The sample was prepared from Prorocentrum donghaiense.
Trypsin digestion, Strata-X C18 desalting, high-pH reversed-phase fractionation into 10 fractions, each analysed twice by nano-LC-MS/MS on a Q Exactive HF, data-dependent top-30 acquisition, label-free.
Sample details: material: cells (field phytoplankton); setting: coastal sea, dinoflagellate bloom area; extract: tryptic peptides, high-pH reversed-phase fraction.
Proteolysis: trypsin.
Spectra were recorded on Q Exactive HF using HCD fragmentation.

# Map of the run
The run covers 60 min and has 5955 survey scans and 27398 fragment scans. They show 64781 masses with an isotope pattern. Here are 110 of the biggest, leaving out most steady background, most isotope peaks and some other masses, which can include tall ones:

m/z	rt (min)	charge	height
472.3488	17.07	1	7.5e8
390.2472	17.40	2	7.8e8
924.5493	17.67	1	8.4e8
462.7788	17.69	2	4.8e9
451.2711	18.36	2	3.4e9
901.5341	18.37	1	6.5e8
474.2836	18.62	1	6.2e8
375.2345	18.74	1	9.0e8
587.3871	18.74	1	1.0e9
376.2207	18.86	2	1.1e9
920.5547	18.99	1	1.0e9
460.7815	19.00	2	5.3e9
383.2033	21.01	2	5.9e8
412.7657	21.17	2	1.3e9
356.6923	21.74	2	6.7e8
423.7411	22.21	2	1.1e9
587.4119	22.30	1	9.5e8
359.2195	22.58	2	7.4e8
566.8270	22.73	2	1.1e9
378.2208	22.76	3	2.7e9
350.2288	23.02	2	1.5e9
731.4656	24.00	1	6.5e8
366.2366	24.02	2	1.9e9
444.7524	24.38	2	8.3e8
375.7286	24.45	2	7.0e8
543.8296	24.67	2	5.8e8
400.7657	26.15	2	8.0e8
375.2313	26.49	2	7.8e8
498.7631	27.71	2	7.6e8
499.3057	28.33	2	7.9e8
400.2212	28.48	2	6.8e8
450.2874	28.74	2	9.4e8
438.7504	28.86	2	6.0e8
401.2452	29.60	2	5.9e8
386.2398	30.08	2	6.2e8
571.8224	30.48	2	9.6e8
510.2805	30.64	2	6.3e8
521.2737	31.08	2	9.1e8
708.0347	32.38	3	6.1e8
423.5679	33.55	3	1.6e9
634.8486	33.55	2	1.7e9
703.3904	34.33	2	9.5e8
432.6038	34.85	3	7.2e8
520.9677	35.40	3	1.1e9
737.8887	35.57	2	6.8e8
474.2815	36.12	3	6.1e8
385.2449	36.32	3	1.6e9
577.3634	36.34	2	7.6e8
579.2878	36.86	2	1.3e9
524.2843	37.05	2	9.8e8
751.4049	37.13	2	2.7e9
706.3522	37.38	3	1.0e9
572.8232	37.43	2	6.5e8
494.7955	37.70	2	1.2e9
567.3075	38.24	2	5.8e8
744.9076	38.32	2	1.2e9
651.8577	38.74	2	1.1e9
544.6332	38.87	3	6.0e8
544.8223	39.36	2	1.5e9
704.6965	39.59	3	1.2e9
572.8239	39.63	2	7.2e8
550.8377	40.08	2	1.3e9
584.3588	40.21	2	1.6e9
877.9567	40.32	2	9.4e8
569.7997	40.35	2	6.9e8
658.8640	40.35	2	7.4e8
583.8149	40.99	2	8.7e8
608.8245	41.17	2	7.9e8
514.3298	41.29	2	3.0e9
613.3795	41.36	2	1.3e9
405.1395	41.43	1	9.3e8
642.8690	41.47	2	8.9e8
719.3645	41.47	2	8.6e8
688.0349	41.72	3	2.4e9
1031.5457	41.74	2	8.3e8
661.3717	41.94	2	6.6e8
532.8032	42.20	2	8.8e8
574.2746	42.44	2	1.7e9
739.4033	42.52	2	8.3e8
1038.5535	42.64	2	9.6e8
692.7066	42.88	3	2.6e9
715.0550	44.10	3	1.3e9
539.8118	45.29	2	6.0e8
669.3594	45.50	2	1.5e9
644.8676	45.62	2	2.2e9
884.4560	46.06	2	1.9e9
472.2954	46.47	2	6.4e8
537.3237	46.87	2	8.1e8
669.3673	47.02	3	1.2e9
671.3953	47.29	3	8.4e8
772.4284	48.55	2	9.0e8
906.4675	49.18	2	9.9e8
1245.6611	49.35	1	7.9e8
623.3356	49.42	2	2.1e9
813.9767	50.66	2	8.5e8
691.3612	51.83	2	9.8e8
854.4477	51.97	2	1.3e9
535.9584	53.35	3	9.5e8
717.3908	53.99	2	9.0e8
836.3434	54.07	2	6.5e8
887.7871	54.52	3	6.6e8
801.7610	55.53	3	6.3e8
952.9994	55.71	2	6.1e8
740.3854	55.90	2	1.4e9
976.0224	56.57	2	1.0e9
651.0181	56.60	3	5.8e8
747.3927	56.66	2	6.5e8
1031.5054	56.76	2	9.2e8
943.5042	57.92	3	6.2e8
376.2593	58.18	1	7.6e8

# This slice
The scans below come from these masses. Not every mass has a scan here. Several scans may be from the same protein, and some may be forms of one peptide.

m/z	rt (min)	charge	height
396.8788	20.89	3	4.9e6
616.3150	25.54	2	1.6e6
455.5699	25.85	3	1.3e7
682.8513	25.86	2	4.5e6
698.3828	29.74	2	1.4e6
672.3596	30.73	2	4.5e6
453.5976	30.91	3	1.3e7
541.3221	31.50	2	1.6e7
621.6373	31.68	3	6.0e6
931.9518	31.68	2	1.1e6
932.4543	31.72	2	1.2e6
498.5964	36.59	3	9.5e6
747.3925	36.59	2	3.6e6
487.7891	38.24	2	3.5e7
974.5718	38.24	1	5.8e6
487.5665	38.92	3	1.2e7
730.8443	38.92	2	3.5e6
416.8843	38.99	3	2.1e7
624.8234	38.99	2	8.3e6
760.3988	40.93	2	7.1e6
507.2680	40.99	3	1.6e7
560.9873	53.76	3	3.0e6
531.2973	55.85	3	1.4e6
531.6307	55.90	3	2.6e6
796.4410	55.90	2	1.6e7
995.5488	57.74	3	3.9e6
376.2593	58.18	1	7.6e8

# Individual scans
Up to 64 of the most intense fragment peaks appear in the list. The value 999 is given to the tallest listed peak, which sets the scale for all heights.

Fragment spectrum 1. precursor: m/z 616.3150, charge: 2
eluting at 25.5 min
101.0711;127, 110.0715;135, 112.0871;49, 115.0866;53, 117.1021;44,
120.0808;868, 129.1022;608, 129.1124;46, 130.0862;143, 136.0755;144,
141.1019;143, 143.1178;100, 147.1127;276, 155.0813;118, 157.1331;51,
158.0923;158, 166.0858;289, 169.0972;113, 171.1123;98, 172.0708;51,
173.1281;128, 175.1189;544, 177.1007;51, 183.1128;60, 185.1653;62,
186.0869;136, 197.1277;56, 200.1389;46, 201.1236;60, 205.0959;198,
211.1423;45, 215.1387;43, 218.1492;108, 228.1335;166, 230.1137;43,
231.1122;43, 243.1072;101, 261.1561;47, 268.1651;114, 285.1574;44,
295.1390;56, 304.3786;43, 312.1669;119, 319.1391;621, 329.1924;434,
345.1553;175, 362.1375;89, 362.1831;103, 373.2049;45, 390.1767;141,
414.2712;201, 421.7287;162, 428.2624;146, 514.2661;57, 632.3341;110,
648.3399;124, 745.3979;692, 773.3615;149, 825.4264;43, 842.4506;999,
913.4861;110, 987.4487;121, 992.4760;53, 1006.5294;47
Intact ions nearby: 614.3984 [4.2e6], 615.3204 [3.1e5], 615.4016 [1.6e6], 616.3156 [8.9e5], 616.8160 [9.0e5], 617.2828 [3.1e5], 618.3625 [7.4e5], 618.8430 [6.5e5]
ID: FGNAPPGYVPGR
Confidence in the match: 99%
From: PRP1 splicing factor N-terminal domain-containing protein (PCOR1329_LOCUS30901, A0ABN9SMP7, Prorocentrum cordatum)
Identified fragments: 112.09 = imm(R-NH3) | 120.08 = imm(F) | 129.11 = imm(R) | 136.08 = imm(Y) | 141.10 = AP-CO internal | 155.08 = PG internal | 158.09 = y1-NH3 | 169.10 = AP internal | 172.07 = GN internal | 175.12 = y1 | 177.10 = a2 | 186.09 = NA internal | 197.13 = VP internal | 205.10 = b2 | 243.11 = GNA internal | 312.17 = y3-NH3 | 319.14 = b3 | 329.19 = y3 | 362.18 = a4 | 373.20 = y7^2 | 390.18 = b4 | 421.73 = y8^2 | 428.26 = y4 | 514.27 = y10^2 | 648.34 = y6 | 745.40 = y7 | 825.43 = y8-NH3 | 842.45 = y8 | 913.49 = y9

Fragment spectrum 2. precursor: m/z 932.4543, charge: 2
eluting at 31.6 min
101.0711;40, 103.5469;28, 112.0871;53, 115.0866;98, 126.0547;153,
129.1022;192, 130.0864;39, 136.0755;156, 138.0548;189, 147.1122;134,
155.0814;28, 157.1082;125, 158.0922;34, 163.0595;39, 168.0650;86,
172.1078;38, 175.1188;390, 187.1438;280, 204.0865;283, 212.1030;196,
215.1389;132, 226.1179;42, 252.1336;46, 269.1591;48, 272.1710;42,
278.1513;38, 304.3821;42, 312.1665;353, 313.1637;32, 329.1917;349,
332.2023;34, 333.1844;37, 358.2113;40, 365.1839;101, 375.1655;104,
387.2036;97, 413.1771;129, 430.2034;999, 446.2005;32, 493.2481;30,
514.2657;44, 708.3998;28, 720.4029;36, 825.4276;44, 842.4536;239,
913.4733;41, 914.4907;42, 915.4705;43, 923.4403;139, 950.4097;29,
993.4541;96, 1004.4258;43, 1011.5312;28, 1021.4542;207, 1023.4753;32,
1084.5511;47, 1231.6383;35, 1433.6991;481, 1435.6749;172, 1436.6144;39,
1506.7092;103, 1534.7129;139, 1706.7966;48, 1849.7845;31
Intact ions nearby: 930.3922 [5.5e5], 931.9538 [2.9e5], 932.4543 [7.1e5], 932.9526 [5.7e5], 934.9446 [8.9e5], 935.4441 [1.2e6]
ID: RGTDAMFGNAPPGYVPGR selected as M+1
Confidence in the match: 99%
From: PRP1 splicing factor N-terminal domain-containing protein (PCOR1329_LOCUS30901, A0ABN9SMP7, Prorocentrum cordatum)
Identified fragments: 112.09 = imm(R-NH3) | 136.08 = imm(Y) | 155.08 = PG internal | 157.11 = y1-H2O | 158.09 = y1-NH3 | 175.12 = y1 | 252.13 = PPG internal | 312.17 = y3-NH3 | 329.19 = y3 | 413.18 = b4-NH3 | 430.20 = b4 | 514.27 = y10^2 | 825.43 = y8-NH3 | 842.45 = y8 | 913.47 = y9 | 923.44 = precursor-NH3^2 | 950.41 = b9 | 993.45 = a10 | 1004.43 = b10-NH3 | 1021.45 = b10 | 1084.55 = y11 | 1231.64 = y12 | 1433.70 = y14 | 1506.71 = a15 | 1534.71 = b15 | 1706.80 = y17

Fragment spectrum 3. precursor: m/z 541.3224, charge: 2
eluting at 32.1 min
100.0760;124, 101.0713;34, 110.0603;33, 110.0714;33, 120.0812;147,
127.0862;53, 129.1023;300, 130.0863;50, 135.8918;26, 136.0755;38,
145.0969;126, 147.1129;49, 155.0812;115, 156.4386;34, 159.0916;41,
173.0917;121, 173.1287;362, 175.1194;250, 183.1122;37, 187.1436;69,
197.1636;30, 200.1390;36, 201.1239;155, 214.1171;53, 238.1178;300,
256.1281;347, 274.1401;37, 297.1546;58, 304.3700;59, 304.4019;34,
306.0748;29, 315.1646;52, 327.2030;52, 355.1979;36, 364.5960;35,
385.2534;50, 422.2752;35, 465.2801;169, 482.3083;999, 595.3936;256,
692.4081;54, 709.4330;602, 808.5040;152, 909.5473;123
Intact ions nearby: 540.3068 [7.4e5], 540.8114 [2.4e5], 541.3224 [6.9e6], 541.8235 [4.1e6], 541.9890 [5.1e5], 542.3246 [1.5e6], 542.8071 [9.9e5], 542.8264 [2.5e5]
ID: ATTVNLPPIR
Confidence in the match: 99%
From: Uncharacterized protein (PCOR1329_LOCUS9547, A0ABN9Q7R7, Prorocentrum cordatum)
Identified fragments: 145.10 = a2 | 155.08 = b2-H2O | 173.09 = b2 | 173.13 = TV-CO internal | 175.12 = y1 | 183.11 = TV-H2O internal | 201.12 = TV internal | 214.12 = VN internal | 256.13 = b3-H2O | 274.14 = b3 | 297.15 = TVN-H2O internal | 315.16 = TVN internal | 327.20 = VNL internal | 355.20 = b4-H2O | 385.25 = y3 | 465.28 = y4-NH3 | 482.31 = y4 | 595.39 = y5 | 692.41 = y6-NH3 | 709.43 = y6 | 808.50 = y7 | 909.55 = y8

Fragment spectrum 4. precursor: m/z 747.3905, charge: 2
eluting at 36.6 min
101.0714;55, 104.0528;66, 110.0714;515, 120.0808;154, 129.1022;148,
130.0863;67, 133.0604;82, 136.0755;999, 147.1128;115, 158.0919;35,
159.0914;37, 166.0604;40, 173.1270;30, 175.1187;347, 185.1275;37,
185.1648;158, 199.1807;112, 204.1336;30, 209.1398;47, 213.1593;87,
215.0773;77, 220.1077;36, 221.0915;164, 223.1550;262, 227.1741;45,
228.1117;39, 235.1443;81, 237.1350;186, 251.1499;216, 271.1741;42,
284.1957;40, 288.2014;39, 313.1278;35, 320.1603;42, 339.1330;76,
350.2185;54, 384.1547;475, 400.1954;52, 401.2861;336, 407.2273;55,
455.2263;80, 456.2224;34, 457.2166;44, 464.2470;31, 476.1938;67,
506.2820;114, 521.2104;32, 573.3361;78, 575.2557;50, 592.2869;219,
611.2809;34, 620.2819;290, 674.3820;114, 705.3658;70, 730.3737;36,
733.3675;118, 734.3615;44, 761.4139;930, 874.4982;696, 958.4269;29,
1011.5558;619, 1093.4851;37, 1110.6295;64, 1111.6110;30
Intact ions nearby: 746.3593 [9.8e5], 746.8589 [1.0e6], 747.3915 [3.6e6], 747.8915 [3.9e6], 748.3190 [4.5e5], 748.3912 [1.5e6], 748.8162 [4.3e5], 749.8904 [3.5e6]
ID: YGYVHISTGDILR
Confidence in the match: 99%
From: UBC core domain-containing protein (PCOR1329_LOCUS61413, A0ABN9VYG2, Prorocentrum cordatum)
Identified fragments: 110.07 = imm(H) | 136.08 = imm(Y) | 158.09 = y1-NH3 | 175.12 = y1 | 199.18 = IL-CO internal | 209.14 = VH-CO internal | 221.09 = b2 | 223.16 = HI-CO internal | 227.17 = IL internal | 237.14 = VH internal | 251.15 = HI internal | 271.17 = y2-NH3 | 288.20 = y2 | 320.16 = GYV internal | 350.22 = VHI internal | 384.15 = b3 | 400.20 = YVH internal | 401.29 = y3 | 457.22 = GYVH internal | 506.28 = y9^2 | 573.34 = y5 | 592.29 = a5 | 620.28 = b5 | 674.38 = y6 | 705.37 = a6 | 733.37 = b6 | 761.41 = y7 | 874.50 = y8 | 1011.56 = y9 | 1093.49 = b10 | 1110.63 = y10

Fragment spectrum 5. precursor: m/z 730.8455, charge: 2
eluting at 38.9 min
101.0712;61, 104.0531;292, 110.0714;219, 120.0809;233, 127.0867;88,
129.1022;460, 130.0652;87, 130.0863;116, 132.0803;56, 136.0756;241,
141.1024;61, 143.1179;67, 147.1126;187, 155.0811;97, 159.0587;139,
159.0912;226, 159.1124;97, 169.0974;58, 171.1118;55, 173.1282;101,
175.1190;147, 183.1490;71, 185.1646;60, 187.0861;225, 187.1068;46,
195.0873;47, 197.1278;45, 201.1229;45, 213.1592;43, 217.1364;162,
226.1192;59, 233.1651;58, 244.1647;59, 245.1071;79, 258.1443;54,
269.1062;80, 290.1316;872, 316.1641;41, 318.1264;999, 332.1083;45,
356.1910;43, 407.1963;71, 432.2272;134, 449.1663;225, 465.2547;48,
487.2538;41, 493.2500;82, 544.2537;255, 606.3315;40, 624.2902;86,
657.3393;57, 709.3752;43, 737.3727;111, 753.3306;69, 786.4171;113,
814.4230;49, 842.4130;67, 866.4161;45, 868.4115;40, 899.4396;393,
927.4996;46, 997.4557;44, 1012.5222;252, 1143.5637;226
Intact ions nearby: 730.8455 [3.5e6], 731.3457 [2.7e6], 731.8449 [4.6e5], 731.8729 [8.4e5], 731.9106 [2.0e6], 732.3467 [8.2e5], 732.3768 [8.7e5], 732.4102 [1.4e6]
ID: MWMIGGQIHMEK
Confidence in the match: 99%
From: PRP1 splicing factor N-terminal domain-containing protein (PCOR1329_LOCUS30901, A0ABN9SMP7, Prorocentrum cordatum)
Identified fragments: 101.07 = imm(Q) | 104.05 = imm(M) | 110.07 = imm(H) | 129.10 = y1-H2O | 130.09 = y1-NH3 | 143.12 = IG-CO internal | 147.11 = y1 | 159.09 = imm(W) | 171.11 = IG internal | 258.14 = y2-H2O | 269.11 = HM internal | 290.13 = a2 | 318.13 = b2 | 356.19 = IGGQ internal | 407.20 = y3 | 449.17 = b3 | 544.25 = y4 | 657.34 = y5 | 842.41 = y7 | 899.44 = y8 | 1012.52 = y9 | 1143.56 = y10

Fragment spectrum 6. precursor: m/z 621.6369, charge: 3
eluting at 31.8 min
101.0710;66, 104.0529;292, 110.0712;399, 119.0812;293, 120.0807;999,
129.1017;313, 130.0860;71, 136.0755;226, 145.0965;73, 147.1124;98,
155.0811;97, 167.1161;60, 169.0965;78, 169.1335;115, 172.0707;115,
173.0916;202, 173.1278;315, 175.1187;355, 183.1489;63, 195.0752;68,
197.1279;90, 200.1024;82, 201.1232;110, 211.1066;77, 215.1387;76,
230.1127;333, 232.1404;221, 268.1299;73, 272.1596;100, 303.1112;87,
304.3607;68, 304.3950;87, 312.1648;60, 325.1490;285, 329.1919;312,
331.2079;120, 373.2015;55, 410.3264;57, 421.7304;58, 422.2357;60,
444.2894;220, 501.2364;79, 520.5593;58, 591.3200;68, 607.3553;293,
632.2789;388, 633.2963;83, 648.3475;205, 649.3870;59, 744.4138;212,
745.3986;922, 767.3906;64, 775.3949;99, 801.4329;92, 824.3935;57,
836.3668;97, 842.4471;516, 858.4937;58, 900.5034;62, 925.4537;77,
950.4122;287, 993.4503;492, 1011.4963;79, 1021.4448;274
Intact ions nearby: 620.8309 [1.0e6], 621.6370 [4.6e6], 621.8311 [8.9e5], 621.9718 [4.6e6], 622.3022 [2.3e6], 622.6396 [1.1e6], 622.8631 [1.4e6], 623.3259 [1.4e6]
Relative to scan 1, this peptide measures about 631.27 Da heavier. Shared peaks include scan 1's y1, y3, y6, y7, y7^2, y8 and y8^2. Moved by the same mass: scan 1's b2 to 836.37 (b8 here), b3 to 950.41 (b9 here), b4 to 1021.44 (b10 here).
ID: RGTDAMFGNAPPGYVPGR
Confidence in the match: 99%
From: PRP1 splicing factor N-terminal domain-containing protein (PCOR1329_LOCUS30901, A0ABN9SMP7, Prorocentrum cordatum)
Identified fragments: 104.05 = imm(M) | 120.08 = imm(F) | 136.08 = imm(Y) | 155.08 = PG internal | 169.10 = AP internal | 169.13 = VP-CO internal | 172.07 = GN internal | 175.12 = y1 | 197.13 = VP internal | 232.14 = y2 | 312.16 = y3-NH3 | 329.19 = y3 | 373.20 = y7^2 | 421.73 = y8^2 | 422.24 = y8^2 iso1 | 501.24 = b5 | 591.32 = y5 | 632.28 = b6 | 648.35 = y6 | 745.40 = y7 | 836.37 = b8 | 842.45 = y8 | 950.41 = b9 | 993.45 = a10 | 1021.44 = b10

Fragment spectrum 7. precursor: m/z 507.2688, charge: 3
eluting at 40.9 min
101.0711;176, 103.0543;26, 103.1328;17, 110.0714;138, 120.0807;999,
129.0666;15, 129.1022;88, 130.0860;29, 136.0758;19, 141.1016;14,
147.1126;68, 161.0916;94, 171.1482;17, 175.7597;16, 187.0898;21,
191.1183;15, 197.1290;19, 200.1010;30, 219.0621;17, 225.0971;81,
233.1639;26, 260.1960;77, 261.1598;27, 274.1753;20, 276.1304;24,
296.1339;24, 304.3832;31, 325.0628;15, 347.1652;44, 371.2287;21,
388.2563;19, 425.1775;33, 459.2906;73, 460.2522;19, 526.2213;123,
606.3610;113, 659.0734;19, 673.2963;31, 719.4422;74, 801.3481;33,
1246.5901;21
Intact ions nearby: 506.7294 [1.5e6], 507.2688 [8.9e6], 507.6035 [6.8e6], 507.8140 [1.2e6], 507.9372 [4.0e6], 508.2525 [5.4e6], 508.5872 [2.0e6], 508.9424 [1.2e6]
ID: HSAETFQLFAQLK
Confidence in the match: 99%
From: Uncharacterized protein (PCOR1329_LOCUS82140, A0ABN9Y3C0, Prorocentrum cordatum)
Identified fragments: 101.07 = imm(Q) | 110.07 = imm(H) | 120.08 = imm(F) | 129.10 = y1-H2O | 130.09 = y1-NH3 | 147.11 = y1 | 200.10 = AQ internal | 225.10 = b2 | 233.16 = LF-CO internal | 260.20 = y2 | 261.16 = LF internal | 296.13 = b3 | 371.23 = y3-NH3 | 388.26 = y3 | 425.18 = b4 | 459.29 = y4 | 460.25 = QLFA internal | 526.22 = b5 | 606.36 = y5 | 673.30 = b6 | 719.44 = y6 | 801.35 = b7

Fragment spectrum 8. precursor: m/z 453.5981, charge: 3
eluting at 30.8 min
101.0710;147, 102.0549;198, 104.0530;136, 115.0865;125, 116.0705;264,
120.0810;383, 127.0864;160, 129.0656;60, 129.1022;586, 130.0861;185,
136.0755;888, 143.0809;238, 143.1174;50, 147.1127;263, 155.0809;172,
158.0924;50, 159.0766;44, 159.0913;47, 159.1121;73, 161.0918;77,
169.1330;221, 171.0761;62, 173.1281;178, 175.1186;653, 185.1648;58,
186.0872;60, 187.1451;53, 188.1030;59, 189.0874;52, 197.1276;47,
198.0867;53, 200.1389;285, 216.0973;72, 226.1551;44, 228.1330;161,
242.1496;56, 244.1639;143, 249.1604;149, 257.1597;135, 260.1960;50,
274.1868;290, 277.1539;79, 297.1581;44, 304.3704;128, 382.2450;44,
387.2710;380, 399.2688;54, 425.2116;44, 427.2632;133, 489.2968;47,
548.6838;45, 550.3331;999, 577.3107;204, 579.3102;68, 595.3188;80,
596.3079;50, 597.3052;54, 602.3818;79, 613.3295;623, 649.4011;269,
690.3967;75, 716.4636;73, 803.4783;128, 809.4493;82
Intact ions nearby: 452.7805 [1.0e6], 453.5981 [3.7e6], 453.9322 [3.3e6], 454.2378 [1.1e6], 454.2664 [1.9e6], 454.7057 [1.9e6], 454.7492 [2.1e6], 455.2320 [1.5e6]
ID: KANIEGPVYLVR
Confidence in the match: 99%
From: Uncharacterized protein (PCOR1329_LOCUS25322, A0ABN9S093, Prorocentrum cordatum)
Identified fragments: 102.05 = imm(E) | 127.09 = GP-CO internal | 136.08 = imm(Y) | 155.08 = GP internal | 158.09 = y1-NH3 | 169.13 = PV-CO internal | 175.12 = y1 | 186.09 = AN internal | 197.13 = PV internal | 200.14 = b2 | 228.13 = NI internal | 249.16 = YL-CO internal | 257.16 = y2-NH3 | 274.19 = y2 | 277.15 = YL internal | 297.16 = b3-NH3 | 387.27 = y3 | 399.27 = a4 | 427.26 = b4 | 550.33 = y4 | 595.32 = b6-H2O | 596.31 = b6-NH3 | 613.33 = b6 | 649.40 = y5 | 803.48 = y7 | 809.45 = b8

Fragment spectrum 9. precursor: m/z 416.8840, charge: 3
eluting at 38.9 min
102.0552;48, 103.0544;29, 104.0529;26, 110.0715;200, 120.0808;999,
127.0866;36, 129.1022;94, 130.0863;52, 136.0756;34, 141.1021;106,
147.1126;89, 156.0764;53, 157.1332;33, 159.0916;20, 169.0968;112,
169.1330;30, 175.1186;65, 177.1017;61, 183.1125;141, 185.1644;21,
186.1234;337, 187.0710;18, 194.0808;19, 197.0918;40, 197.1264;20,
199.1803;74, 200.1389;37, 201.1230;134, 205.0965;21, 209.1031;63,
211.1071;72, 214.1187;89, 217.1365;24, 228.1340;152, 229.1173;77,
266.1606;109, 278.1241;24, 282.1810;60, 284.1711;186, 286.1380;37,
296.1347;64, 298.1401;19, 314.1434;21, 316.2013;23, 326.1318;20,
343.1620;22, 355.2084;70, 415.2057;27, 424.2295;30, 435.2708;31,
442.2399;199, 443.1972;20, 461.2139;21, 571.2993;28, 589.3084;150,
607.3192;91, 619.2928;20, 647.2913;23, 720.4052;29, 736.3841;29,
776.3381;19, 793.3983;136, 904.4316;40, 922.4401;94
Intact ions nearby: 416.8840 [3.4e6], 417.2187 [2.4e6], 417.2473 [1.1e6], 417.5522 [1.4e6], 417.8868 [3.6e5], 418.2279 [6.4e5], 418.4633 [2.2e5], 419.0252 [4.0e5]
ID: LNVEGFFSAHK
Confidence in the match: 99%
From: D-xylose 1-dehydrogenase (NADP(+), D-xylono-1,5-lactone-forming) (PCOR1329_LOCUS57407, A0ABN9VEW8, Prorocentrum cordatum)
Identified fragments: 102.06 = imm(E) | 110.07 = imm(H) | 120.08 = imm(F) | 129.10 = y1-H2O | 130.09 = y1-NH3 | 147.11 = y1 | 177.10 = GF-CO internal | 186.12 = NV-CO internal | 187.07 = EG internal | 200.14 = a2 | 201.12 = VE-CO internal | 205.10 = GF internal | 209.10 = AH internal | 211.11 = b2-NH3 | 214.12 = NV internal | 228.13 = b2 | 229.12 = VE internal | 266.16 = y2-H2O | 278.12 = SAH-H2O internal | 284.17 = y2 | 286.14 = VEG internal | 296.13 = SAH internal | 343.16 = NVE internal | 355.21 = y3 | 424.23 = y4-H2O | 442.24 = y4 | 571.30 = y5-H2O | 589.31 = y5 | 793.40 = y7 | 904.43 = y8-H2O | 922.44 = y8

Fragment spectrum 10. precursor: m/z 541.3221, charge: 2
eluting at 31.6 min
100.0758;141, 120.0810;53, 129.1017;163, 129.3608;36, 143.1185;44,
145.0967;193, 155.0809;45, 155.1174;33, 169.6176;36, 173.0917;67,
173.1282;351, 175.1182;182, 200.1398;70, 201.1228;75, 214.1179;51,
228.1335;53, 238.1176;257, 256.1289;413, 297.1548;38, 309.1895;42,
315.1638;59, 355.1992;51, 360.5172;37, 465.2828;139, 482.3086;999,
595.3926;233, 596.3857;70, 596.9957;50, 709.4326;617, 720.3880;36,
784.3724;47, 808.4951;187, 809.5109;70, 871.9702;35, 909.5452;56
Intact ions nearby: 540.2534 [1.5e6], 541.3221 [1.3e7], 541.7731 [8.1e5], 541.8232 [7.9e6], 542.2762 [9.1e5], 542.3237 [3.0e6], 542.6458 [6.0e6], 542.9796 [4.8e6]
The same precursor as scan 3. The peaks in common include that scan's b2, y1, y4, y5, y6, y7 and y8.
ID: ATTVNLPPIR
Confidence in the match: 99%
From: Uncharacterized protein (PCOR1329_LOCUS9547, A0ABN9Q7R7, Prorocentrum cordatum)
Identified fragments: 145.10 = a2 | 155.08 = b2-H2O | 173.09 = b2 | 173.13 = TV-CO internal | 175.12 = y1 | 200.14 = NL-CO internal | 201.12 = TV internal | 214.12 = VN internal | 228.13 = NL internal | 256.13 = b3-H2O | 297.15 = TVN-H2O internal | 315.16 = TVN internal | 355.20 = b4-H2O | 465.28 = y4-NH3 | 482.31 = y4 | 595.39 = y5 | 709.43 = y6 | 808.50 = y7 | 909.55 = y8

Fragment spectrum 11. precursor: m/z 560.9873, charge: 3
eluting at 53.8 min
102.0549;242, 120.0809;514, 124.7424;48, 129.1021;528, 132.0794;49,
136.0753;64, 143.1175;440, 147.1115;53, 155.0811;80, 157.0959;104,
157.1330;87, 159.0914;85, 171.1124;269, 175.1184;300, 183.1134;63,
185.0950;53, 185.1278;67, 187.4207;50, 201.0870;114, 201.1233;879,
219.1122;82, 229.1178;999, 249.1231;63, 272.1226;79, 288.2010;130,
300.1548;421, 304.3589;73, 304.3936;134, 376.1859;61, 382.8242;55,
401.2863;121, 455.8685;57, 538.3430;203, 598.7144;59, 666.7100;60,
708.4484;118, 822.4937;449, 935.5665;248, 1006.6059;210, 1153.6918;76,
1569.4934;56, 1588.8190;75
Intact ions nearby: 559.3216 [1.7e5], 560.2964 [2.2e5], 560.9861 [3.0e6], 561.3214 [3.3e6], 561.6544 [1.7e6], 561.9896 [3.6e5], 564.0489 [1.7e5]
ID: VEAVEFAINAVHLLR
Confidence in the match: 99%
From: Acyl-coenzyme A oxidase (PCOR1329_LOCUS48150, A0ABN9UG37, Prorocentrum cordatum)
Identified fragments: 102.05 = imm(E) | 120.08 = imm(F) | 143.12 = AV-CO internal | 157.13 = AI-CO internal | 171.11 = AV internal | 175.12 = y1 | 185.13 = AI internal | 201.09 = EA internal | 201.12 = a2 | 219.11 = FA internal | 229.12 = b2 | 288.20 = y2 | 300.15 = b3 | 376.19 = VEF internal | 401.29 = y3 | 538.34 = y4 | 708.45 = y6 | 822.49 = y7 | 935.57 = y8 | 1006.61 = y9 | 1153.69 = y10

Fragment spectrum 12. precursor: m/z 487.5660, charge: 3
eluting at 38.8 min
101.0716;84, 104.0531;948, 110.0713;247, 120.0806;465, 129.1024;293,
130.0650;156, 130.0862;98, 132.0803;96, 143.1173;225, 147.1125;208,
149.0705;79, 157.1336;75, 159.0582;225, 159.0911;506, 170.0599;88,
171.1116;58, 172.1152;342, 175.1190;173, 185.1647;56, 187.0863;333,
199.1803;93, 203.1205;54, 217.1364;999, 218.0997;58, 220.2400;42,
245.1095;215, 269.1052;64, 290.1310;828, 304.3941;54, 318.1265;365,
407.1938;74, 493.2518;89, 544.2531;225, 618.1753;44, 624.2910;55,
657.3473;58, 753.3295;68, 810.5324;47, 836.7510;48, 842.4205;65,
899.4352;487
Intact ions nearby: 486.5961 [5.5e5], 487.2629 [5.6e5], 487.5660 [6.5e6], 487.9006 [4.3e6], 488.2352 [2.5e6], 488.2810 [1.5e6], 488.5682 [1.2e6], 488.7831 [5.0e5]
Same neutral mass as scan 5, in a different charge state and at about the same time. The peaks in common include scan 5's b2, y1, y3, y4, y5, y7 and y8.
ID: MWMIGGQIHMEK
Confidence in the match: 99%
From: PRP1 splicing factor N-terminal domain-containing protein (PCOR1329_LOCUS30901, A0ABN9SMP7, Prorocentrum cordatum)
Identified fragments: 101.07 = imm(Q) | 104.05 = imm(M) | 110.07 = imm(H) | 129.10 = y1-H2O | 130.09 = y1-NH3 | 143.12 = IG-CO internal | 147.11 = y1 | 159.09 = imm(W) | 171.11 = IG internal | 269.11 = HM internal | 290.13 = a2 | 318.13 = b2 | 407.19 = y3 | 544.25 = y4 | 657.35 = y5 | 842.42 = y7 | 899.44 = y8

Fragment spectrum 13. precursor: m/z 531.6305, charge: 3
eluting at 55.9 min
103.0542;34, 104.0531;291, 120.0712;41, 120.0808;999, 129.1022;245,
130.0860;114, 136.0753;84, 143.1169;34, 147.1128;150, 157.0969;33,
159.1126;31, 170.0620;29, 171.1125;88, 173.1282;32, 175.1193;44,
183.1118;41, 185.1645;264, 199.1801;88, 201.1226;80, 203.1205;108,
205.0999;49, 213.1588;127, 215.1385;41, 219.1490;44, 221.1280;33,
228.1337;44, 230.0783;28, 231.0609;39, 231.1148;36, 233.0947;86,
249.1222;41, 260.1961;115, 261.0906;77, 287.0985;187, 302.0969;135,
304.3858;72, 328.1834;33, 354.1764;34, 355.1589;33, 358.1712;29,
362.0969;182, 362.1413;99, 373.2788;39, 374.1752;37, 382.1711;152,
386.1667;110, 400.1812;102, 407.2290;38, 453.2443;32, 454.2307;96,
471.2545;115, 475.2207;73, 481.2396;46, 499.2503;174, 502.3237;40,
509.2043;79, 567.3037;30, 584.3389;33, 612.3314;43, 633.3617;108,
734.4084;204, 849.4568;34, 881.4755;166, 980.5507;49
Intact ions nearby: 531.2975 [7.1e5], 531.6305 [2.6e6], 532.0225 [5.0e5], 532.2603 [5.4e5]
ID: IGGGDVLVFTMEIIK selected as M+1
Confidence in the match: 99%
From: peptidylprolyl isomerase (PCOR1329_LOCUS50585, A0ABN9US35, Prorocentrum cordatum)
Identified fragments: 104.05 = imm(M) | 120.08 = imm(F) | 129.10 = y1-H2O | 130.09 = y1-NH3 | 143.12 = a2 | 147.11 = y1 | 171.11 = b2 | 185.16 = VL-CO internal | 205.10 = TM-CO internal | 213.16 = VL internal | 221.13 = FT-CO internal | 228.13 = b3 | 230.08 = GGD internal | 233.09 = TM internal | 249.12 = FT internal | 260.20 = y2 | 261.09 = ME internal | 287.10 = GGGD internal | 328.18 = DVL internal | 373.28 = y3 | 374.18 = MEI internal | 382.17 = b5-H2O | 400.18 = b5 | 471.25 = a6 | 475.22 = TMEI internal | 481.24 = b6-H2O | 499.25 = b6 | 502.32 = y4 | 509.20 = FTME internal | 584.34 = a7 | 612.33 = b7 | 633.36 = y5 | 734.41 = y6 | 881.48 = y7 | 980.55 = y8

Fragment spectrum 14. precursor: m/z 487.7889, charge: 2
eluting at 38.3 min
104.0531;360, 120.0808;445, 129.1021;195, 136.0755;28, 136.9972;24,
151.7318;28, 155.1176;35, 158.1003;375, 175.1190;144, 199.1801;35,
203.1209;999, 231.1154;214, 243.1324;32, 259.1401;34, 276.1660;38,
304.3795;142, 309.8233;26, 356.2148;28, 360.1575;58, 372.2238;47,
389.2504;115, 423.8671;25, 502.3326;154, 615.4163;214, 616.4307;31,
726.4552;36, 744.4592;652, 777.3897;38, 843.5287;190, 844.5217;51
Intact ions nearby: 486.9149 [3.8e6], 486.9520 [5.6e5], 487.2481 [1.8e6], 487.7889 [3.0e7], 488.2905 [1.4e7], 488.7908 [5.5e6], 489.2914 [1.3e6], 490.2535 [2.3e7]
ID: MVELILTR
Confidence in the match: 99%
From: PRP1 splicing factor N-terminal domain-containing protein (PCOR1329_LOCUS30901, A0ABN9SMP7, Prorocentrum cordatum)
Identified fragments: 104.05 = imm(M) | 175.12 = y1 | 203.12 = a2 | 231.12 = b2 | 243.13 = EL internal | 259.14 = y2-NH3 | 276.17 = y2 | 356.21 = ELI internal | 360.16 = b3 | 372.22 = y3-NH3 | 389.25 = y3 | 502.33 = y4 | 615.42 = y5 | 726.46 = y6-H2O | 744.46 = y6 | 843.53 = y7

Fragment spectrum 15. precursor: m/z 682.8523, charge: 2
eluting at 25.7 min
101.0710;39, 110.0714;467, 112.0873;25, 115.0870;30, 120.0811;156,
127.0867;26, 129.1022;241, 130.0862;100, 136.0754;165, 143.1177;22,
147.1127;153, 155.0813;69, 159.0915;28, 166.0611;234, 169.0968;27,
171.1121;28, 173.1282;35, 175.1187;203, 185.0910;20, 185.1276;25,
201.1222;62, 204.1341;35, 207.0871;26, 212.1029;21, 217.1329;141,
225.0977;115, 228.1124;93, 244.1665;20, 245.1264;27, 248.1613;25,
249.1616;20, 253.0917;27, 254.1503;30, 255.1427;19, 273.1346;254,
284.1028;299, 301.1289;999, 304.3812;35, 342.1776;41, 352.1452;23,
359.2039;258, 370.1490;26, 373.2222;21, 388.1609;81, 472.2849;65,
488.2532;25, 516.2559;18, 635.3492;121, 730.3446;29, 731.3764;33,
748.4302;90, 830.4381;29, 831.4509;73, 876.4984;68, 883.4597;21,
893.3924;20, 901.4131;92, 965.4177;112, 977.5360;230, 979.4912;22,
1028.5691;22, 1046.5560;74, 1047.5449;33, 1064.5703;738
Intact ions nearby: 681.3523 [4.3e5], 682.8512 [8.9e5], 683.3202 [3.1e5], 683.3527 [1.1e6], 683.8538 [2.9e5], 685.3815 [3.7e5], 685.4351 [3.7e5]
ID: YHSTQLYIPSR
Confidence in the match: 99%
From: Alpha-amylase/branching enzyme C-terminal all beta domain-containing protein (PCOR1329_LOCUS67615, A0ABN9WI88, Prorocentrum cordatum)
Identified fragments: 101.07 = imm(Q) | 110.07 = imm(H) | 112.09 = imm(R-NH3) | 136.08 = imm(Y) | 175.12 = y1 | 185.09 = PS internal | 207.09 = HS-H2O internal | 225.10 = HS internal | 245.13 = y2-NH3 | 273.13 = a2 | 301.13 = b2 | 342.18 = y3-NH3 | 359.20 = y3 | 370.15 = b3-H2O | 388.16 = b3 | 472.28 = y4 | 635.35 = y5 | 730.34 = b6 | 748.43 = y6 | 876.50 = y7 | 977.54 = y8 | 1046.56 = y9-H2O | 1047.54 = y9-NH3 | 1064.57 = y9

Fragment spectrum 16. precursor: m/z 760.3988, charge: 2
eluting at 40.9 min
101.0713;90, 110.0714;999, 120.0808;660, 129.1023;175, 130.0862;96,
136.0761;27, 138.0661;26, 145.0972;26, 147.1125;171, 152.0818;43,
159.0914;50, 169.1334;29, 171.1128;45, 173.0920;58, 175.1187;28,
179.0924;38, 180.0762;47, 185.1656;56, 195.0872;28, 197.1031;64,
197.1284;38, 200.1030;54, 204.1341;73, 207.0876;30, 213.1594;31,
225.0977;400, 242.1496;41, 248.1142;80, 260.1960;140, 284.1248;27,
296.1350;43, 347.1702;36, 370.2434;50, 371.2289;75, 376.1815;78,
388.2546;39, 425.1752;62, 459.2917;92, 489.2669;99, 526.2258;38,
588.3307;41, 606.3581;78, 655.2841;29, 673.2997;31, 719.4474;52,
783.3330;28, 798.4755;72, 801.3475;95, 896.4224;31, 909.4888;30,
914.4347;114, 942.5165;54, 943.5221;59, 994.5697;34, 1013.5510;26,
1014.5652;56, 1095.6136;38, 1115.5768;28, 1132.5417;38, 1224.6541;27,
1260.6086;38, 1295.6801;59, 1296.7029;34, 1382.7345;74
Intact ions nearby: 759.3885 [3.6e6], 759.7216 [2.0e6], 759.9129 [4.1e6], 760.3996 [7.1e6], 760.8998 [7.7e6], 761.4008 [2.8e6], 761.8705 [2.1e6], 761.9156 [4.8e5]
Same neutral mass as scan 7, at another charge and at about the same time. The peaks in common include that scan's b6, b7, y1, y2, y3, y4, y5 and y6.
ID: HSAETFQLFAQLK
Confidence in the match: 99%
From: Uncharacterized protein (PCOR1329_LOCUS82140, A0ABN9Y3C0, Prorocentrum cordatum)
Identified fragments: 101.07 = imm(Q) | 110.07 = imm(H) | 120.08 = imm(F) | 129.10 = y1-H2O | 130.09 = y1-NH3 | 147.11 = y1 | 197.10 = a2 | 200.10 = AQ internal | 207.09 = b2-H2O | 225.10 = b2 | 242.15 = QL internal | 260.20 = y2 | 296.14 = b3 | 347.17 = FAQ internal | 370.24 = y3-H2O | 371.23 = y3-NH3 | 388.25 = y3 | 425.18 = b4 | 459.29 = y4 | 489.27 = y8-NH3^2 | 526.23 = b5 | 606.36 = y5 | 655.28 = b6-H2O | 673.30 = b6 | 719.45 = y6 | 783.33 = b7-H2O | 801.35 = b7 | 896.42 = b8-H2O | 914.43 = b8 | 994.57 = y8 | 1095.61 = y9 | 1132.54 = b10 | 1224.65 = y10 | 1260.61 = b11 | 1295.68 = y11 | 1382.73 = y12

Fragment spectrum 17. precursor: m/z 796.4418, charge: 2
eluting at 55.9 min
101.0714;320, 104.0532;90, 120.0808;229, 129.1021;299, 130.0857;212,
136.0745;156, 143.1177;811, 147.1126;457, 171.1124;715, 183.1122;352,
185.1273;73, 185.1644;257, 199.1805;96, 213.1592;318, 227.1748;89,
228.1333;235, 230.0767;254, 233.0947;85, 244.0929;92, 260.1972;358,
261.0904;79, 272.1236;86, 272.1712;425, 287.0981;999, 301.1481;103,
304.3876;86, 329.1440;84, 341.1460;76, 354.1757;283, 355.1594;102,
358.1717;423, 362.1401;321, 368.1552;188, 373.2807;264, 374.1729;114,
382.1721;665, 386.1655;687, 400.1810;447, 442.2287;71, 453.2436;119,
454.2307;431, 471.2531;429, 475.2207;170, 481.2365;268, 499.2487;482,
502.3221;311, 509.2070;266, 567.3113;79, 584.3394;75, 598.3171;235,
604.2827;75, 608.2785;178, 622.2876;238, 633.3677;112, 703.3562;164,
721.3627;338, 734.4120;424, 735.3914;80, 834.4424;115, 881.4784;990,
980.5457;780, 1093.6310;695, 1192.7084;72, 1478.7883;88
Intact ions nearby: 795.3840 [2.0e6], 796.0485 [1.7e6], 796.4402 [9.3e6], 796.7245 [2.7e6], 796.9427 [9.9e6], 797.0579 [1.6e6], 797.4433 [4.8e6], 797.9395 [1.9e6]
ID: IGGGDVLVFTMEIIK
Confidence in the match: 99%
From: peptidylprolyl isomerase (PCOR1329_LOCUS50585, A0ABN9US35, Prorocentrum cordatum)
Identified fragments: 104.05 = imm(M) | 120.08 = imm(F) | 129.10 = y1-H2O | 130.09 = y1-NH3 | 143.12 = a2 | 147.11 = y1 | 171.11 = b2 | 185.16 = VL-CO internal | 199.18 = II-CO internal | 213.16 = VL internal | 227.17 = II internal | 228.13 = b3 | 230.08 = GGD internal | 233.09 = TM internal | 260.20 = y2 | 261.09 = ME internal | 272.12 = GDV internal | 287.10 = GGGD internal | 329.14 = GGDV internal | 362.14 = TME internal | 373.28 = y3 | 374.17 = MEI internal | 382.17 = b5-H2O | 400.18 = b5 | 471.25 = a6 | 475.22 = TMEI internal | 481.24 = b6-H2O | 499.25 = b6 | 502.32 = y4 | 509.21 = FTME internal | 633.37 = y5 | 734.41 = y6 | 881.48 = y7 | 980.55 = y8 | 1093.63 = y9 | 1192.71 = y10 | 1478.79 = y14

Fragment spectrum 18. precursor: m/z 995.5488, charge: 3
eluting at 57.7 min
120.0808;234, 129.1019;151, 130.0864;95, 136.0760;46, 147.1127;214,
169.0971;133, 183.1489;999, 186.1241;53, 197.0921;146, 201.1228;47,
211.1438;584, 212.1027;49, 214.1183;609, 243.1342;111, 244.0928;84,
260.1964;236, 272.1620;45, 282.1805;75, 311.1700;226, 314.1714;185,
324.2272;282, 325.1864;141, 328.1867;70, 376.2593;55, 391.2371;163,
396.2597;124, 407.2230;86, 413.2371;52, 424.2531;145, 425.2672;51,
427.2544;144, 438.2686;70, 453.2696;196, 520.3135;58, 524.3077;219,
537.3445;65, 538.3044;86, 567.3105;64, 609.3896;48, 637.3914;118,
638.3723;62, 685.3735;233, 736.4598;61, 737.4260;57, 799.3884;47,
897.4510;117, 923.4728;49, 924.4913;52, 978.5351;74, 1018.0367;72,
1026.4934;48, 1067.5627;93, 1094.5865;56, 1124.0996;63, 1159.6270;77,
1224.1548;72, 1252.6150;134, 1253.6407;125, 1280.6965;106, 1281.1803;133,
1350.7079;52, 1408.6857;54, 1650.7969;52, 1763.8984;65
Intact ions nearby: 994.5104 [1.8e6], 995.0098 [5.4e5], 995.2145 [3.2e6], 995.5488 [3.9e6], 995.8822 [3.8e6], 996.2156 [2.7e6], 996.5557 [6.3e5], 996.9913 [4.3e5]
ID: VNPILEALVTAVLLERPEEPDFFMLK selected as M+1
Confidence in the match: 99%
From: Cyclic nucleotide-binding domain-containing protein (PCOR1329_LOCUS13697, A0ABN9QP78, Prorocentrum cordatum)
Identified fragments: 120.08 = imm(F) | 129.10 = y1-H2O | 130.09 = y1-NH3 | 147.11 = y1 | 183.15 = PI-CO internal | 186.12 = a2 | 197.09 = b2-NH3 | 201.12 = VT internal | 211.14 = PI internal | 212.10 = NP internal | 214.12 = b2 | 243.13 = LE internal | 260.20 = y2 | 272.16 = VTA internal | 311.17 = b3 | 314.17 = LEA internal | 324.23 = PIL internal | 325.19 = NPI internal | 391.24 = y3 | 396.26 = a4 | 407.22 = b4-NH3 | 413.24 = EALV internal | 424.25 = b4 | 427.25 = ILEA internal | 438.27 = NPIL internal | 453.27 = PILE internal | 520.31 = b5-NH3 | 524.31 = PILEA internal | 537.34 = b5 | 538.30 = y4 | 637.39 = PILEAL internal | 685.37 = y5 | 737.43 = b7 | 897.45 = y7 | 923.47 = y15-NH3^2 | 1018.04 = y17^2 | 1026.49 = y8 | 1067.56 = y18^2 | 1124.10 = y19^2 | 1159.63 = y20^2 | 1224.15 = y21^2 | 1280.70 = y22^2 | 1408.69 = y11 | 1650.80 = y13 | 1763.90 = y14

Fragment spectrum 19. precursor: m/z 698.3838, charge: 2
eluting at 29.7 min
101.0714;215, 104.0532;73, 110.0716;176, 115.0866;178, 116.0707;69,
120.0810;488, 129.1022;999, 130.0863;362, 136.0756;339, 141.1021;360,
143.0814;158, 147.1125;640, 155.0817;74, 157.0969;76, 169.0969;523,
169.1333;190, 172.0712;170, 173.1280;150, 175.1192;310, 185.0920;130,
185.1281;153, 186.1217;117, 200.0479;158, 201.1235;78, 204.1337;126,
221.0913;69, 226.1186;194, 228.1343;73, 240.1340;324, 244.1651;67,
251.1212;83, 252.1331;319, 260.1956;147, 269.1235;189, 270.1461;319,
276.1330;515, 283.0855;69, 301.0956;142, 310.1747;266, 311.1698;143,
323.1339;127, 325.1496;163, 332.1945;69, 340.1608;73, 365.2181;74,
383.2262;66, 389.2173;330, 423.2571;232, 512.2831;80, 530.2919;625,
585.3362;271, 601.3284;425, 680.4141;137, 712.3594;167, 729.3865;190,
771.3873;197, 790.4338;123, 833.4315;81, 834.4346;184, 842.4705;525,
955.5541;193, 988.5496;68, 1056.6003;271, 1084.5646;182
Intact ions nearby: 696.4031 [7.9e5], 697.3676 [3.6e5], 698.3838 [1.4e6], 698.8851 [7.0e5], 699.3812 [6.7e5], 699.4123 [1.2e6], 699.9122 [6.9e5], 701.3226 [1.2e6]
ID: GNPATILQAPTGAGK
Confidence in the match: 99%
From: RNA helicase (PCOR1329_LOCUS75346, A0ABN9XFK1, Prorocentrum cordatum)
Identified fragments: 101.07 = imm(Q) | 129.10 = y1-H2O | 130.09 = y1-NH3 | 147.11 = y1 | 172.07 = b2 | 186.12 = y2-H2O | 204.13 = y2 | 252.13 = PAT-H2O internal | 269.12 = b3 | 270.15 = PAT internal | 323.13 = b4-NH3 | 332.19 = y4 | 340.16 = b4 | 383.23 = PATI internal | 512.28 = y6-H2O | 530.29 = y6 | 601.33 = y7 | 712.36 = y8-NH3 | 729.39 = y8 | 842.47 = y9 | 955.55 = y10 | 1056.60 = y11

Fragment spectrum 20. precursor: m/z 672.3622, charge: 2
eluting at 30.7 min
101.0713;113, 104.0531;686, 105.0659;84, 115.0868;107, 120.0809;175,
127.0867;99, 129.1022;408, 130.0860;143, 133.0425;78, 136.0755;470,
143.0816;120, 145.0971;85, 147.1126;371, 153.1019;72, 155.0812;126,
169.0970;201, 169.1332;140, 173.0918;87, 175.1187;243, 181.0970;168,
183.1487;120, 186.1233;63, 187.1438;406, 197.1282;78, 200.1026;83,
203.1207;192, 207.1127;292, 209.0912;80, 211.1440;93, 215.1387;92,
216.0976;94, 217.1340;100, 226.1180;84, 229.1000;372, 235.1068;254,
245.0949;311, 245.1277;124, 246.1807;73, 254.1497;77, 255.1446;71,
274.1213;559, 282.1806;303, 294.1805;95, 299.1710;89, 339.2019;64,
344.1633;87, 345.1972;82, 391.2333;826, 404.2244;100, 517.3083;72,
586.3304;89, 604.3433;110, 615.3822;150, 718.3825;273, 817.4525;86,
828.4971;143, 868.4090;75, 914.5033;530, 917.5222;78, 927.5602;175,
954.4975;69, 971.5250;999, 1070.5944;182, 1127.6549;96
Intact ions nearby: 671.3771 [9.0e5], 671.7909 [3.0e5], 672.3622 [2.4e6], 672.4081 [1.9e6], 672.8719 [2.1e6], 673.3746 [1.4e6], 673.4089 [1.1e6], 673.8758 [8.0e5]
ID: AAMVGPVNSLSAAR
Confidence in the match: 99%
From: Membrane insertase YidC/Oxa/ALB C-terminal domain-containing protein (PCOR1329_LOCUS8172, A0ABN9Q359, Prorocentrum cordatum)
Identified fragments: 104.05 = imm(M) | 115.09 = a2 | 143.08 = b2 | 175.12 = y1 | 254.15 = VGP internal | 274.12 = b3 | 404.22 = y4 | 517.31 = y5 | 586.33 = y6-H2O | 604.34 = y6 | 718.38 = y7 | 817.45 = y8 | 914.50 = y9 | 954.50 = y10-NH3 | 971.53 = y10 | 1070.59 = y11

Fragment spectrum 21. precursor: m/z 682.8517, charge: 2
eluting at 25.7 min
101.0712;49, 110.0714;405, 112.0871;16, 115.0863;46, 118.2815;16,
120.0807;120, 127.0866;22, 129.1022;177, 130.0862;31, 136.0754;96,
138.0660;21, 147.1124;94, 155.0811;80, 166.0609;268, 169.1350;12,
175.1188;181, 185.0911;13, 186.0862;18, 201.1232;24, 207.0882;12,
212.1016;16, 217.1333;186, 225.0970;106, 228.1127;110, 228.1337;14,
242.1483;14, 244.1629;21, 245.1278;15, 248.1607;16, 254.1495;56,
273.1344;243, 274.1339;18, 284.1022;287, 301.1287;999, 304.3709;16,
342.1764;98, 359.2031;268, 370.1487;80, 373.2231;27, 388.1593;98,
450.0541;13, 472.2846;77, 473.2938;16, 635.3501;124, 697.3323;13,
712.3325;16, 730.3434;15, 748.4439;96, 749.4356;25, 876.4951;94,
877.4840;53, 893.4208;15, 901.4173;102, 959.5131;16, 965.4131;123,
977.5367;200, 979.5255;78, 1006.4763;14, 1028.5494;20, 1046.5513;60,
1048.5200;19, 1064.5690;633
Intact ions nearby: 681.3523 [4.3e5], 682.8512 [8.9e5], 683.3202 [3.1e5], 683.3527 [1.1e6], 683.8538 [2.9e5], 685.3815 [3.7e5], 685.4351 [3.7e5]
The same precursor as scan 15 and at about the same time. Recurring here: scan 15's y1, y3, y4, y5, y6, y7, y8 and y9.
ID: YHSTQLYIPSR
Confidence in the match: 99%
From: Alpha-amylase/branching enzyme C-terminal all beta domain-containing protein (PCOR1329_LOCUS67615, A0ABN9WI88, Prorocentrum cordatum)
Identified fragments: 101.07 = imm(Q) | 110.07 = imm(H) | 112.09 = imm(R-NH3) | 136.08 = imm(Y) | 175.12 = y1 | 185.09 = PS internal | 207.09 = HS-H2O internal | 225.10 = HS internal | 242.15 = QL internal | 245.13 = y2-NH3 | 273.13 = a2 | 301.13 = b2 | 342.18 = y3-NH3 | 359.20 = y3 | 370.15 = b3-H2O | 388.16 = b3 | 472.28 = y4 | 635.35 = y5 | 712.33 = b6-H2O | 730.34 = b6 | 748.44 = y6 | 876.50 = y7 | 893.42 = b7 | 959.51 = y8-H2O | 977.54 = y8 | 1046.55 = y9-H2O | 1064.57 = y9

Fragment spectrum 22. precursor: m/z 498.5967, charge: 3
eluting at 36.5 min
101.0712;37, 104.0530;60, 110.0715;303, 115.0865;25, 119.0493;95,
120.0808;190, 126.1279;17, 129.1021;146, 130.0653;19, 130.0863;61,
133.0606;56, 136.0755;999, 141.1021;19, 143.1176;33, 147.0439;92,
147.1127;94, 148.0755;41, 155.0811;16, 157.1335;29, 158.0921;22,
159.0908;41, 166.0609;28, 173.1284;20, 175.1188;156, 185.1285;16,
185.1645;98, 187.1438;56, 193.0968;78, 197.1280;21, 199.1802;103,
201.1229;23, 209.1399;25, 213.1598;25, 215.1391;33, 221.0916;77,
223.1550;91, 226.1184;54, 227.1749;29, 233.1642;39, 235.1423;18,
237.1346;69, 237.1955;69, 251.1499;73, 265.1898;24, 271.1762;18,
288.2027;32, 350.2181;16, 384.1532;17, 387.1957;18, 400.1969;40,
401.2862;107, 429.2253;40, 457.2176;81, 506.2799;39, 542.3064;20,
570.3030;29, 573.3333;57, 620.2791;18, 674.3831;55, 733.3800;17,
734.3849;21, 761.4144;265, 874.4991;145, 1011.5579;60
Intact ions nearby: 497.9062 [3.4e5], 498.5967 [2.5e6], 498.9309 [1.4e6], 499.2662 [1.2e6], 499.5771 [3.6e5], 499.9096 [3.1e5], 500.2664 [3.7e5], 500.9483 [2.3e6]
Same neutral mass as scan 4, in a different charge state and at about the same time. Shared peaks include that scan's y2, y3, y5, y6, y7, y8, y9 and y9^2.
ID: YGYVHISTGDILR
Confidence in the match: 99%
From: UBC core domain-containing protein (PCOR1329_LOCUS61413, A0ABN9VYG2, Prorocentrum cordatum)
Identified fragments: 110.07 = imm(H) | 136.08 = imm(Y) | 158.09 = y1-NH3 | 173.13 = IS-CO internal | 175.12 = y1 | 193.10 = a2 | 199.18 = IL-CO internal | 201.12 = IS internal | 209.14 = VH-CO internal | 221.09 = b2 | 223.16 = HI-CO internal | 227.17 = IL internal | 237.13 = VH internal | 251.15 = HI internal | 271.18 = y2-NH3 | 288.20 = y2 | 350.22 = VHI internal | 384.15 = b3 | 400.20 = YVH internal | 401.29 = y3 | 457.22 = GYVH internal | 506.28 = y9^2 | 573.33 = y5 | 620.28 = b5 | 674.38 = y6 | 761.41 = y7 | 874.50 = y8 | 1011.56 = y9

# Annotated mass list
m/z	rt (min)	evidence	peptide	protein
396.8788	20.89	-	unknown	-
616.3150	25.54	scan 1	FGNAPPGYVPGR	PRP1 splicing factor N-terminal domain-containing protein (A0ABN9SMP7)
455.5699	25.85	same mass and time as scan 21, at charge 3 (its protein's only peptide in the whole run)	YHSTQLYIPSR	Alpha-amylase/branching enzyme C-terminal all beta domain-containing protein (A0ABN9WI88) (rests on one peptide)
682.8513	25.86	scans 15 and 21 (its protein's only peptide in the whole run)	YHSTQLYIPSR	Alpha-amylase/branching enzyme C-terminal all beta domain-containing protein (A0ABN9WI88) (rests on one peptide)
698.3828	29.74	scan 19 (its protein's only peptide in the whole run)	GNPATILQAPTGAGK	RNA helicase (A0ABN9XFK1) (rests on one peptide)
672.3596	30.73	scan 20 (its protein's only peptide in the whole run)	AAMVGPVNSLSAAR	Membrane insertase YidC/Oxa/ALB C-terminal domain-containing protein (A0ABN9Q359) (rests on one peptide)
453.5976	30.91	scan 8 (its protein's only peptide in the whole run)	KANIEGPVYLVR	Uncharacterized protein (A0ABN9S093) (rests on one peptide)
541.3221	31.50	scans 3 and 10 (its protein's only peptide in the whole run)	ATTVNLPPIR	Uncharacterized protein (A0ABN9Q7R7) (rests on one peptide)
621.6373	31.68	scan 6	RGTDAMFGNAPPGYVPGR	PRP1 splicing factor N-terminal domain-containing protein (A0ABN9SMP7)
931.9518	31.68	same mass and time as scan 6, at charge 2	RGTDAMFGNAPPGYVPGR	PRP1 splicing factor N-terminal domain-containing protein (A0ABN9SMP7)
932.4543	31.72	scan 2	RGTDAMFGNAPPGYVPGR selected as M+1	PRP1 splicing factor N-terminal domain-containing protein (A0ABN9SMP7)
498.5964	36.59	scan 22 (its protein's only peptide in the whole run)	YGYVHISTGDILR	UBC core domain-containing protein (A0ABN9VYG2) (rests on one peptide)
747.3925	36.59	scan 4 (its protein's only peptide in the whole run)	YGYVHISTGDILR	UBC core domain-containing protein (A0ABN9VYG2) (rests on one peptide)
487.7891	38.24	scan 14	MVELILTR	PRP1 splicing factor N-terminal domain-containing protein (A0ABN9SMP7)
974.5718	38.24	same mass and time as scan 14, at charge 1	MVELILTR	PRP1 splicing factor N-terminal domain-containing protein (A0ABN9SMP7)
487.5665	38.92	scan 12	MWMIGGQIHMEK	PRP1 splicing factor N-terminal domain-containing protein (A0ABN9SMP7)
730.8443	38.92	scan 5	MWMIGGQIHMEK	PRP1 splicing factor N-terminal domain-containing protein (A0ABN9SMP7)
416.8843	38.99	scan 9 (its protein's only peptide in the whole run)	LNVEGFFSAHK	D-xylose 1-dehydrogenase (NADP(+), D-xylono-1,5-lactone-forming) (A0ABN9VEW8) (rests on one peptide)
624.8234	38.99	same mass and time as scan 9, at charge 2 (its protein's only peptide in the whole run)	LNVEGFFSAHK	D-xylose 1-dehydrogenase (NADP(+), D-xylono-1,5-lactone-forming) (A0ABN9VEW8) (rests on one peptide)
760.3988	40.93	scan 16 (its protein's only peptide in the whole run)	HSAETFQLFAQLK	Uncharacterized protein (A0ABN9Y3C0) (rests on one peptide)
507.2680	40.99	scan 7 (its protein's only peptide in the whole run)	HSAETFQLFAQLK	Uncharacterized protein (A0ABN9Y3C0) (rests on one peptide)
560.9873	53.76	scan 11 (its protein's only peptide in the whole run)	VEAVEFAINAVHLLR	Acyl-coenzyme A oxidase (A0ABN9UG37) (rests on one peptide)
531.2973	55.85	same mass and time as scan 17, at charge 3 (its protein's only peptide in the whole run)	IGGGDVLVFTMEIIK	peptidylprolyl isomerase (A0ABN9US35) (rests on one peptide)
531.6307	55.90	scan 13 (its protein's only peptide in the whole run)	IGGGDVLVFTMEIIK selected as M+1	peptidylprolyl isomerase (A0ABN9US35) (rests on one peptide)
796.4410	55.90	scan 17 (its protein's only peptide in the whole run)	IGGGDVLVFTMEIIK	peptidylprolyl isomerase (A0ABN9US35) (rests on one peptide)
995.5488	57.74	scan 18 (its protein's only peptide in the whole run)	VNPILEALVTAVLLERPEEPDFFMLK selected as M+1	Cyclic nucleotide-binding domain-containing protein (A0ABN9QP78) (rests on one peptide)
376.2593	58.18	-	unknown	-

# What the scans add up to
- Scans 1, 2, 5, 6, 12 and 14: 4 peptides of PRP1 splicing factor N-terminal domain-containing protein (PCOR1329_LOCUS30901, A0ABN9SMP7, Prorocentrum cordatum). These scans cover residues 52-69, 601-608 and 832-843 of its 1181 residues.